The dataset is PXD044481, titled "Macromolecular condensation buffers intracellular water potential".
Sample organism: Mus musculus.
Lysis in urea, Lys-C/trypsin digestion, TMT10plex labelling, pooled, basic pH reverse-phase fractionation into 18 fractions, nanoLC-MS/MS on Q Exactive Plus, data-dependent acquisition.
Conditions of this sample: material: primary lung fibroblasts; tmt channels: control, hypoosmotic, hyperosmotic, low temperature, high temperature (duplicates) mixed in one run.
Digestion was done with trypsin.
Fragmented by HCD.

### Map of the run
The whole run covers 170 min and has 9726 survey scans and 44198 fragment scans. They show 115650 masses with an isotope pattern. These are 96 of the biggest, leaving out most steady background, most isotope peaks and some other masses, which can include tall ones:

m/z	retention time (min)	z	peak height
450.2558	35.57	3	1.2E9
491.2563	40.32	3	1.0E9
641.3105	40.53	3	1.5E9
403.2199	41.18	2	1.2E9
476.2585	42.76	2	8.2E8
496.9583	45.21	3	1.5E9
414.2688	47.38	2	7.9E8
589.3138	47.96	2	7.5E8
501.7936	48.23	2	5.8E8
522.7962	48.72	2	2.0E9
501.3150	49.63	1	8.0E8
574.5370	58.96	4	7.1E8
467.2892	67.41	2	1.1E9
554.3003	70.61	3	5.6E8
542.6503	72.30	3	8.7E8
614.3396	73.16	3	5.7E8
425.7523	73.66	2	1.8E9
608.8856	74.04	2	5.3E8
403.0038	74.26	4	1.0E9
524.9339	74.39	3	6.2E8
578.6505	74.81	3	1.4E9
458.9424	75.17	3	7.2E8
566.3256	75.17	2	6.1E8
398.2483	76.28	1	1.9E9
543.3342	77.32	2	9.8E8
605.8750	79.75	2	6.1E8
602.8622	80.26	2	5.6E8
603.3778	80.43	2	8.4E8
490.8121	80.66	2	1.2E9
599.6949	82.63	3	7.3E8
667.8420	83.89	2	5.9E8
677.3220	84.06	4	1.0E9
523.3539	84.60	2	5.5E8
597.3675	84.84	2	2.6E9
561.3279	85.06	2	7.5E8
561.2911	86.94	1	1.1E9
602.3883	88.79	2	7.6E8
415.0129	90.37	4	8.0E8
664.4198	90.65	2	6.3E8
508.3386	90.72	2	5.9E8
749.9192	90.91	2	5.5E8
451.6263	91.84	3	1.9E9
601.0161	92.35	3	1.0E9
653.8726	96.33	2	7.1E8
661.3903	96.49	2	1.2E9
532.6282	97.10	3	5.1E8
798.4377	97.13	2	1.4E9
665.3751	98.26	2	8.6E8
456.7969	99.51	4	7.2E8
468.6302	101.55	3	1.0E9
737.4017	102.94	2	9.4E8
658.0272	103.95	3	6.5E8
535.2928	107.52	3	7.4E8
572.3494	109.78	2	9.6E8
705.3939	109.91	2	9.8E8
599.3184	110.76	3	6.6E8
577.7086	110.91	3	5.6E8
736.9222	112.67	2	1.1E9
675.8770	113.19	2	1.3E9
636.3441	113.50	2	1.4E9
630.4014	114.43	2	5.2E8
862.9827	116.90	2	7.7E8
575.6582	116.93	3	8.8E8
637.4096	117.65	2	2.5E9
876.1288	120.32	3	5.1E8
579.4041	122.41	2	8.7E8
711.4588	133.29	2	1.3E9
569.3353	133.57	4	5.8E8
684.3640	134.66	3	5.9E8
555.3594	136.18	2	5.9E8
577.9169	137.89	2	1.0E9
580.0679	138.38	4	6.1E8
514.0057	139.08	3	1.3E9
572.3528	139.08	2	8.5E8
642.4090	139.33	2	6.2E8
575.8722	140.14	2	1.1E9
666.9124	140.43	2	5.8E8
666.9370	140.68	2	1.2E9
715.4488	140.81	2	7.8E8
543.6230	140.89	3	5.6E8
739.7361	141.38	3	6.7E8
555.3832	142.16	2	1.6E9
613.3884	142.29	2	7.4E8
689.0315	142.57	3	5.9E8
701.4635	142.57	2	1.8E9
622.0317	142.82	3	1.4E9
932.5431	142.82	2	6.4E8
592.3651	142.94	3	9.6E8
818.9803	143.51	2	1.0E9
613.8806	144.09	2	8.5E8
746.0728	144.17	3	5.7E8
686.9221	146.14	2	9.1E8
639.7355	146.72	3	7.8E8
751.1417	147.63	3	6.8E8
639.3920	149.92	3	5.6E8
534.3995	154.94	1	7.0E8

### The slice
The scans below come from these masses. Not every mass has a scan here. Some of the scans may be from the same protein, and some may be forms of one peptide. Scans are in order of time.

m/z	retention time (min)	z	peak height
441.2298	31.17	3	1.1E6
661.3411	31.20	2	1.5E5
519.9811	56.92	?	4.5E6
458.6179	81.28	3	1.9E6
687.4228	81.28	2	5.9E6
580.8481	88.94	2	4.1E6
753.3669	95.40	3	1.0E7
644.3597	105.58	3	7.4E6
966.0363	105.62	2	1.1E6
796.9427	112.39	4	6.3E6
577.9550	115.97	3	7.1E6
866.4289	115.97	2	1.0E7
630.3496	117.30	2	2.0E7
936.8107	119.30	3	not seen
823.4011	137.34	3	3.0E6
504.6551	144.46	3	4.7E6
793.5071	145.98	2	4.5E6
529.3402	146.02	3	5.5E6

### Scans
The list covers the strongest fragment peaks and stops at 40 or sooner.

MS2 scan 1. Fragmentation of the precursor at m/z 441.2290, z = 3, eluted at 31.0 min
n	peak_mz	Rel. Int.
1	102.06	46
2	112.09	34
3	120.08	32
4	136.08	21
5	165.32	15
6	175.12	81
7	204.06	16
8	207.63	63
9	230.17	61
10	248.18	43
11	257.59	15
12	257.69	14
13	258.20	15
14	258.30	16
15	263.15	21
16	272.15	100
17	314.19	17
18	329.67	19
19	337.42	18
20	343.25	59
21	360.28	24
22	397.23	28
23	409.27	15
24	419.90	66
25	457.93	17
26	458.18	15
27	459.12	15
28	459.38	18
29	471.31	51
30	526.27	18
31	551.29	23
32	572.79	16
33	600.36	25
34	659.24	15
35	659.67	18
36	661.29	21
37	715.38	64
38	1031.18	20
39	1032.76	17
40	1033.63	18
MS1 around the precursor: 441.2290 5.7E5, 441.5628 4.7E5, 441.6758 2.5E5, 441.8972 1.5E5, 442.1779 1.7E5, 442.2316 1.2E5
Annotation: 102.06 [immonium E] | 112.09 [immonium R-NH3] | 175.12 [y1] | 230.17 [cleaved tag] | 314.19 [y2-NH3] | 343.25 [b1] | 419.90 [p-CH4SO 3+] | 471.31 [b2] | 600.36 [b3] | 715.38 [b4]
Top candidate: [+229.1629]-LQEDEM[+15.9949]RR (confidence 85%); [+229.1629]-LEQDM[+15.9949]ERR (confidence 10%)
From: UBX domain-containing protein 1 (Ubxn1, Q922Y1)

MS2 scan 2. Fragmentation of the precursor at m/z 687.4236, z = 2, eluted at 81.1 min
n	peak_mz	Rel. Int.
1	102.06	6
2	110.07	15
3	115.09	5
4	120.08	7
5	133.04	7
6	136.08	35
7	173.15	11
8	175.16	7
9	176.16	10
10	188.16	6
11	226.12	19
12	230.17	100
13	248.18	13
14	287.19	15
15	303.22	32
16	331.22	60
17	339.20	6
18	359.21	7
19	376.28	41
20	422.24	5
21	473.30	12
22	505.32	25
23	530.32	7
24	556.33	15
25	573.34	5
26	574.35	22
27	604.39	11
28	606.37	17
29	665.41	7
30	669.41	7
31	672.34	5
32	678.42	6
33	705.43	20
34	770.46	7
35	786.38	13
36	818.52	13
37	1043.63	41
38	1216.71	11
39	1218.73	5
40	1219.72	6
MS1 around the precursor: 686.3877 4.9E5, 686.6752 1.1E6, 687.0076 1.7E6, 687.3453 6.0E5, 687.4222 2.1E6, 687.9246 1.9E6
Annotation: 102.06 [immonium E] | 226.12 [internal-PQ] | 230.17 [cleaved tag] | 303.22 [a1] | 331.22 [b1] | 339.20 [internal-PQL] | 376.28 [y1] | 505.32 [y2] | 556.33 [b3] | 604.39 [y3] | 669.41 [b4] | 678.42 [p-H2O 2+] | 705.43 [y4] | 770.46 [b5] | 818.52 [y5] | 1043.63 [y7]
Top candidate: [+229.1629]-TPQLTVEK[+229.1629] (confidence 99%)
From: Neuroblastoma amplified sequence (Nbas, E9Q411)

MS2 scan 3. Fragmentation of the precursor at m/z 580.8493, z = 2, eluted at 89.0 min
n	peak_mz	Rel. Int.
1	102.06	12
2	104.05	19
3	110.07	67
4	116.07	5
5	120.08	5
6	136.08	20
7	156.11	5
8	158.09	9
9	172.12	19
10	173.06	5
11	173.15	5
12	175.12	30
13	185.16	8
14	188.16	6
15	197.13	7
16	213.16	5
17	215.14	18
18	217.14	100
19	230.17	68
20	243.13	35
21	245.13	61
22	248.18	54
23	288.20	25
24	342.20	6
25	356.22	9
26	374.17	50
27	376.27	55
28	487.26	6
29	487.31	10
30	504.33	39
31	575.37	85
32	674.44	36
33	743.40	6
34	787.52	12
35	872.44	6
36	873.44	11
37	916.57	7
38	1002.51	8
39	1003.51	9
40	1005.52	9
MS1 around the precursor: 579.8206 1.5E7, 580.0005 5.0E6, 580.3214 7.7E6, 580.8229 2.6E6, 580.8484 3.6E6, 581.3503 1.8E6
Annotation: 102.06 [immonium E] | 104.05 [immonium M] | 185.16 [internal-LV-CO] | 213.16 [internal-LV] | 215.14 [internal-LE-CO] | 217.14 [a2] | 230.17 [cleaved tag] | 243.13 [internal-LE] | 245.13 [b2] | 342.20 [internal-ELV] | 356.22 [internal-LEL] | 374.17 [b3] | 376.27 [y1] | 487.26 [b4] | 487.31 [y2-NH3] | 504.33 [y2] | 575.37 [y3] | 674.44 [y4] | 787.52 [y5] | 916.57 [y6]
Top candidate: MLELVAQK[+229.1629] (confidence 99%)
From: UBX domain-containing protein 1 (Ubxn1, Q922Y1)

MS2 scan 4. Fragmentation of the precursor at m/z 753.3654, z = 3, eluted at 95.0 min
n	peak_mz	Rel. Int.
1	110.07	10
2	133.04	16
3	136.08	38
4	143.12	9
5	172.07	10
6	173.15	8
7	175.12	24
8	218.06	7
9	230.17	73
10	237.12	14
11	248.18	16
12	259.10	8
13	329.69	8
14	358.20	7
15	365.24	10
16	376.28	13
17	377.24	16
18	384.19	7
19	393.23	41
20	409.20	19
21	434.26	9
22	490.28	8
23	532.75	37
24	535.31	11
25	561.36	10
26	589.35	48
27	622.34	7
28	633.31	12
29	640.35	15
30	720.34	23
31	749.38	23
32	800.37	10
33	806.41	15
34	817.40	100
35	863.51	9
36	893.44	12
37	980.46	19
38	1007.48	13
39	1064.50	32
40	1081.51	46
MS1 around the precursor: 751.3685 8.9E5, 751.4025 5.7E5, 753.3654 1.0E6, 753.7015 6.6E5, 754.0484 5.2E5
Annotation: 133.04 [immonium C(cam)] | 136.08 [immonium Y] | 172.07 [internal-NG] | 175.12 [y1] | 218.06 [internal-C[+57.0215]G] | 230.17 [cleaved tag] | 259.10 [internal-GSN] | 365.24 [a1] | 393.23 [b1] | 409.20 [y7 2+] | 490.28 [b2] | 561.36 [a3] | 589.35 [b3] | 633.31 [y5] | 720.34 [y6] | 749.38 [b4] | 800.37 [y7-NH3] | 806.41 [b5] | 817.40 [y7] | 893.44 [b6] | 980.46 [y8] | 1007.48 [b7] | 1064.50 [b8] | 1081.51 [y9]
Top candidate: [+229.1629]-YPVC[+57.0215]GSNGITYPSGC[+57.0215]QLR (confidence 99%)
From: Insulin-like growth factor-binding protein 7 (Igfbp7, Q3UFA6)

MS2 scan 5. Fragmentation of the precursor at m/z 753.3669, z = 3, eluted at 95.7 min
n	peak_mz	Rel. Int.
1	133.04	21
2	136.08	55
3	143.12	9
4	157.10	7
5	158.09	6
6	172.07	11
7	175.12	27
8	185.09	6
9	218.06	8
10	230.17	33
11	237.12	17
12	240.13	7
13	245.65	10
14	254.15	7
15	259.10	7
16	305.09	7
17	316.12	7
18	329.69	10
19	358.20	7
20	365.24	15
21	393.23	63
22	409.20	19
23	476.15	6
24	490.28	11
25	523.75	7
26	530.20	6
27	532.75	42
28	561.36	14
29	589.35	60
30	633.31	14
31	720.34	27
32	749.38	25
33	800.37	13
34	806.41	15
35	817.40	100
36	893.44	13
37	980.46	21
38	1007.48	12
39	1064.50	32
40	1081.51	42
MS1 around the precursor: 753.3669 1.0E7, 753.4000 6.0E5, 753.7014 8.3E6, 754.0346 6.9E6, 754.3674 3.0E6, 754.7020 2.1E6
The same precursor as scan 4. Recurring here: scan 4's b8, y1, y5, y6, y7, y7 2+, y8 and y9.
Annotation: 133.04 [immonium C(cam)] | 136.08 [immonium Y] | 157.10 [internal-PS-CO] | 158.09 [y1-NH3] | 172.07 [internal-NG] | 175.12 [y1] | 185.09 [internal-PS] | 218.06 [internal-C[+57.0215]G] | 230.17 [cleaved tag] | 259.10 [internal-GSN] | 305.09 [internal-C[+57.0215]GS] | 316.12 [internal-GSNG] | 365.24 [a1] | 393.23 [b1] | 409.20 [y7 2+] | 490.28 [b2] | 530.20 [internal-PSGC[+57.0215]Q] | 561.36 [a3] | 589.35 [b3] | 633.31 [y5] | 720.34 [y6] | 749.38 [b4] | 800.37 [y7-NH3] | 806.41 [b5] | 817.40 [y7] | 893.44 [b6] | 980.46 [y8] | 1007.48 [b7] | 1064.50 [b8] | 1081.51 [y9]
Top candidate: [+229.1629]-YPVC[+57.0215]GSNGITYPSGC[+57.0215]QLR (confidence 99%)
From: Insulin-like growth factor-binding protein 7 (Igfbp7, Q3UFA6)

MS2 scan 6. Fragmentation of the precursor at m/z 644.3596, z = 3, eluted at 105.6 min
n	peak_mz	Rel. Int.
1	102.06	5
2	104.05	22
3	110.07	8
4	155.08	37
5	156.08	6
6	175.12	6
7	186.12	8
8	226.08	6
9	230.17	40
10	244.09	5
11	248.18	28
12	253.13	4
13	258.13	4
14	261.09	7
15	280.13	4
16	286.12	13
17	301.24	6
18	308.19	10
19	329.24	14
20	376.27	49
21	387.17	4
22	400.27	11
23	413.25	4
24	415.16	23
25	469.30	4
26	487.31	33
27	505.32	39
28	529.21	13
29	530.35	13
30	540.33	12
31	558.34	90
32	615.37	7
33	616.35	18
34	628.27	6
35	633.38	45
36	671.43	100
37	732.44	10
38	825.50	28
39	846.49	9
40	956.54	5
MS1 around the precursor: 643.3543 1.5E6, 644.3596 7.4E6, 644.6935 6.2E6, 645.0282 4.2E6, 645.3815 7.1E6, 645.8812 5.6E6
Annotation: 102.06 [immonium E] | 104.05 [immonium M] | 155.08 [internal-PG] | 226.08 [internal-EN-H2O] | 230.17 [cleaved tag] | 244.09 [internal-EN] | 261.09 [internal-ME] | 286.12 [internal-PGM] | 301.24 [a1] | 308.19 [y3-H2O 2+] | 329.24 [b1] | 376.27 [y1] | 400.27 [b2] | 415.16 [internal-PGME] | 469.30 [b3-H2O] | 487.31 [b3] | 505.32 [y2] | 529.21 [internal-PGMEN] | 530.35 [a4] | 540.33 [b4-H2O] | 558.34 [b4] | 615.37 [y3-H2O] | 616.35 [y3-NH3] | 628.27 [internal-PGMENV] | 633.38 [y3] | 671.43 [b5] | 732.44 [y4] | 825.50 [b7] | 846.49 [y5] | 956.54 [b8]
Top candidate: [+229.1629]-VASALPGMENVQEK[+229.1629] (confidence 99%)
From: Ras-related protein Rab-6B (Rab6b, P61294)

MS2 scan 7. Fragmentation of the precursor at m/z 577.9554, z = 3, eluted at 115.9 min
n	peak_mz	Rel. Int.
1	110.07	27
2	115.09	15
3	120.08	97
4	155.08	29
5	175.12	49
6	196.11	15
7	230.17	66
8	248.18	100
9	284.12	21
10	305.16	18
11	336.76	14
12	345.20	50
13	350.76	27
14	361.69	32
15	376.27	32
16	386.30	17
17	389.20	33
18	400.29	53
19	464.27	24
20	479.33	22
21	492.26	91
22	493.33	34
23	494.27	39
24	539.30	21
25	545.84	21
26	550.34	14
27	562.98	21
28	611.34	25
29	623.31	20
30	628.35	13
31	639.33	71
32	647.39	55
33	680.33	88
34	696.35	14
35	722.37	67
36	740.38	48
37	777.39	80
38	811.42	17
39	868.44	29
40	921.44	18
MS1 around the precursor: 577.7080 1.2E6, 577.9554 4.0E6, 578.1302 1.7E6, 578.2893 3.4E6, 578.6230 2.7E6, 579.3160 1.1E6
Annotation: 120.08 [immonium F] | 155.08 [internal-PG] | 175.12 [y1] | 230.17 [cleaved tag] | 284.12 [internal-PGE] | 305.16 [y2-NH3] | 345.20 [b1] | 389.20 [y7 2+] | 464.27 [a2] | 492.26 [b2] | 494.27 [y4] | 611.34 [a3] | 623.31 [y5] | 639.33 [b3] | 680.33 [y6] | 722.37 [b4-H2O] | 740.38 [b4] | 777.39 [y7] | 811.42 [b5] | 868.44 [b6] | 921.44 [y9]
Top candidate: [+229.1629]-DFFTAGSPGETAFR (confidence 99%)
From: Dynamin-like GTPase OPA1, mitochondrial (Opa1, P58281)

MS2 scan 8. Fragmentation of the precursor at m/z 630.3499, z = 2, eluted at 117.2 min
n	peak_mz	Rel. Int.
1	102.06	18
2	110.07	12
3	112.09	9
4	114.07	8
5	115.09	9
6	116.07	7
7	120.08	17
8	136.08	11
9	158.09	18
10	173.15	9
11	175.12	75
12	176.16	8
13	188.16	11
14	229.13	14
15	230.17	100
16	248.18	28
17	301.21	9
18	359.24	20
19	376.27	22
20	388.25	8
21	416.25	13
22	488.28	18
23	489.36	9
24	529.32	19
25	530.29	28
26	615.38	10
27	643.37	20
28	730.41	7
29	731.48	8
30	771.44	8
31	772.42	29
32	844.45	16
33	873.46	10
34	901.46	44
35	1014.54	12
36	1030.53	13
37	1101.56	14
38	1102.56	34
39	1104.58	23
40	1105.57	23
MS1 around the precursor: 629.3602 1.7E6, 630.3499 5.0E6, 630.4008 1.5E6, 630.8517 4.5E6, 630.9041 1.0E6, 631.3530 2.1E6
Annotation: 102.06 [immonium E] | 112.09 [immonium R-NH3] | 158.09 [y1-NH3] | 175.12 [y1] | 229.13 [y2-NH3] | 230.17 [cleaved tag] | 359.24 [y3] | 388.25 [a1] | 416.25 [b1] | 488.28 [y4] | 530.29 [b2] | 615.38 [a3] | 643.37 [b3] | 730.41 [y6] | 772.42 [b4] | 844.45 [y7] | 873.46 [a5] | 901.46 [b5] | 1014.54 [b6]
Top candidate: [+229.1629]-WNIEELAR (confidence 99%)
From: Neuroblastoma amplified sequence (Nbas, E9Q411)

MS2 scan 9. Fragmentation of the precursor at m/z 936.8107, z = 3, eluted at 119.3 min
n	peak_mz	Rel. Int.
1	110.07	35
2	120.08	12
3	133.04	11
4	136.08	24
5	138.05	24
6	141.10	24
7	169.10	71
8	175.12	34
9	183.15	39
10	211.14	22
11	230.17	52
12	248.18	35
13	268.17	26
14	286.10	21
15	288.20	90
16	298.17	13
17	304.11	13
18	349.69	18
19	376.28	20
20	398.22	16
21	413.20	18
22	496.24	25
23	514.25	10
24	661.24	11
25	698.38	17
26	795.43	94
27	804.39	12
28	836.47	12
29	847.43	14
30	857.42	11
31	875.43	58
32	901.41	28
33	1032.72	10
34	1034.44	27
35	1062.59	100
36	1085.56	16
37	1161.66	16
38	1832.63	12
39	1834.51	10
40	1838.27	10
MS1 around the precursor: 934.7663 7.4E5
Annotation: nothing assigned
Top candidate: none found

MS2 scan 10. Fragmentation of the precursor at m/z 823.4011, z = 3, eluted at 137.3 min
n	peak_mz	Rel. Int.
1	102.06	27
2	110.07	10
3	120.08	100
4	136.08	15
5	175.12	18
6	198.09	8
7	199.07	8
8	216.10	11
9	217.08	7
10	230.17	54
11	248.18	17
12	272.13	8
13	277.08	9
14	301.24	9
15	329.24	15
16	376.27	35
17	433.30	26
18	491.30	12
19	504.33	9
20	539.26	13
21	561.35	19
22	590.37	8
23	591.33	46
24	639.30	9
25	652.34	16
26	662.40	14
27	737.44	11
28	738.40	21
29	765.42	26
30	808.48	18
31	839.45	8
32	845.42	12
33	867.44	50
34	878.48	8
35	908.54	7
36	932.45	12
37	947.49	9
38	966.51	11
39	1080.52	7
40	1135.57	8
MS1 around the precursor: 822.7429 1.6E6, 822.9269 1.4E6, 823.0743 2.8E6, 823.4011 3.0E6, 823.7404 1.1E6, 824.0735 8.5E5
Annotation: 102.06 [immonium E] | 120.08 [immonium F] | 136.08 [immonium Y] | 175.12 [y1] | 199.07 [internal-SE-H2O] | 217.08 [internal-SE] | 230.17 [cleaved tag] | 272.13 [y2-NH3] | 301.24 [a1] | 329.24 [b1] | 539.26 [y4] | 591.33 [b3] | 652.34 [y5] | 738.40 [b4] | 765.42 [y6] | 839.45 [a5] | 867.44 [b5] | 966.51 [b6] | 1135.57 [y10-CH4SO]
Top candidate: [+229.1629]-VFDFEVSSEDM[+15.9949]ATLLSYNR (confidence 99%)
From: Aldo-keto reductase family 1 member B1 (Akr1b1, P45376)

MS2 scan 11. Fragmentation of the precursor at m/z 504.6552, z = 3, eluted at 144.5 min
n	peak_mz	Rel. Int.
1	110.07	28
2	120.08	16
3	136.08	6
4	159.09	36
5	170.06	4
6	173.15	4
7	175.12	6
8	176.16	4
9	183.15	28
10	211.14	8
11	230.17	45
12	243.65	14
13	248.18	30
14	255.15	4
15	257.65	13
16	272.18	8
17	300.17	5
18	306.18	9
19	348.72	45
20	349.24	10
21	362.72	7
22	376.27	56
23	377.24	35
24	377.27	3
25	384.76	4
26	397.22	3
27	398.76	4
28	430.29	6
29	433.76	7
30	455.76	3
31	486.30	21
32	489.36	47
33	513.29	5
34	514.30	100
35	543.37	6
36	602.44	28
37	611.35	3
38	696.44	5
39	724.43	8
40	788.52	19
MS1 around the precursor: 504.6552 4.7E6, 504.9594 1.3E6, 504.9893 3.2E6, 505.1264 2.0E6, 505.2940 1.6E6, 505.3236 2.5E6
Annotation: 110.07 [immonium H] | 120.08 [immonium F] | 159.09 [immonium W] | 183.15 [internal-PL-CO] | 211.14 [internal-PL] | 230.17 [cleaved tag] | 257.65 [b2 2+] | 272.18 [internal-LW-CO] | 300.17 [internal-LW] | 306.18 [b3 2+] | 349.24 [a1] | 362.72 [b4 2+] | 376.27 [y1] | 377.24 [b1] | 397.22 [internal-PLW] | 455.76 [b5 2+] | 486.30 [a2] | 489.36 [y2] | 514.30 [b2] | 602.44 [y3] | 611.35 [b3] | 696.44 [a4] | 724.43 [b4] | 788.52 [y4]
Top candidate: [+229.1629]-FHPLWLIK[+229.1629] (confidence 99%)
From: Phenylalanine--tRNA ligase, mitochondrial (Fars2, Q99M01)

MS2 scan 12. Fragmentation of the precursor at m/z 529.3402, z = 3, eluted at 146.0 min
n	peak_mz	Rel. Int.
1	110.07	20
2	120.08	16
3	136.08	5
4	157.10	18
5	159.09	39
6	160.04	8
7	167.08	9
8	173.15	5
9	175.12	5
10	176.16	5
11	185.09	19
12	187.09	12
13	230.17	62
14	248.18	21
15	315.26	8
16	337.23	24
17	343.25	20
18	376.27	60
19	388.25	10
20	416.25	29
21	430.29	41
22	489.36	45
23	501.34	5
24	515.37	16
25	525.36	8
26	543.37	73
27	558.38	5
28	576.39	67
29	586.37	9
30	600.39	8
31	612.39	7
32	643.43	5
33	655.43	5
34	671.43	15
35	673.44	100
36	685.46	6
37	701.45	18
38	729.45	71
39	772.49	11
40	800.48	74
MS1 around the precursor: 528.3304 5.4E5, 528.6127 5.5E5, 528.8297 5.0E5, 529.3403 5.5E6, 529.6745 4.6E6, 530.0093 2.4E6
Annotation: 157.10 [internal-PS-CO] | 159.09 [immonium W] | 167.08 [internal-PS-H2O] | 185.09 [internal-PS] | 230.17 [cleaved tag] | 315.26 [a1] | 337.23 [y4 2+] | 343.25 [b1] | 376.27 [y1] | 430.29 [b2] | 489.36 [y2] | 515.37 [a3] | 525.36 [b3-H2O] | 543.37 [b3] | 558.38 [y3-H2O] | 576.39 [y3] | 655.43 [y4-H2O] | 673.44 [y4] | 701.45 [a4] | 729.45 [b4] | 772.49 [a5] | 800.48 [b5]
Top candidate: [+229.1629]-LSIWAIPSLK[+229.1629] (confidence 99%)
From: Neuroblastoma amplified sequence (Nbas, E9Q411)

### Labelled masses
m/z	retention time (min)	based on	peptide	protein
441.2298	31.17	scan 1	[+229.1629]-LQEDEM[+15.9949]RR	Ubxn1
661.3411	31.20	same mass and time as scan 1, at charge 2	[+229.1629]-LQEDEM[+15.9949]RR	Ubxn1
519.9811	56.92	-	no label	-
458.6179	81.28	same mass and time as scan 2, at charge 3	[+229.1629]-TPQLTVEK[+229.1629]	Nbas
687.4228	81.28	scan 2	[+229.1629]-TPQLTVEK[+229.1629]	Nbas
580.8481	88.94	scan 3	MLELVAQK[+229.1629]	Ubxn1
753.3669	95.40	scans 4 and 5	[+229.1629]-YPVC[+57.0215]GSNGITYPSGC[+57.0215]QLR	Igfbp7
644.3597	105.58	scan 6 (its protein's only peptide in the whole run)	[+229.1629]-VASALPGMENVQEK[+229.1629]	Rab6b (rests on one peptide)
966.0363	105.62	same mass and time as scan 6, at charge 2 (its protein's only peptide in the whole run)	[+229.1629]-VASALPGMENVQEK[+229.1629]	Rab6b (rests on one peptide)
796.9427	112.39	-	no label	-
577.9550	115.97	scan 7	[+229.1629]-DFFTAGSPGETAFR	Opa1
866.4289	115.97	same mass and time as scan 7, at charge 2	[+229.1629]-DFFTAGSPGETAFR	Opa1
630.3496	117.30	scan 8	[+229.1629]-WNIEELAR	Nbas
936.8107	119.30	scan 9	no label	-
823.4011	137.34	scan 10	[+229.1629]-VFDFEVSSEDM[+15.9949]ATLLSYNR	Akr1b1
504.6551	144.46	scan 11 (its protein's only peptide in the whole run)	[+229.1629]-FHPLWLIK[+229.1629]	Fars2 (rests on one peptide)
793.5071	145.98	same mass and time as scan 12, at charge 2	[+229.1629]-LSIWAIPSLK[+229.1629]	Nbas
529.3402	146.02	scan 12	[+229.1629]-LSIWAIPSLK[+229.1629]	Nbas

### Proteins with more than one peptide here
- Scans 1 and 3: 2 peptides of UBX domain-containing protein 1 (Ubxn1, Q922Y1). These scans cover residues 98-105 and 138-145 of its 297 residues.
- Scans 2, 8 and 12: 3 peptides of Neuroblastoma amplified sequence (Nbas, E9Q411). These scans cover residues 341-350, 833-840 and 2310-2317 of its 2356 residues.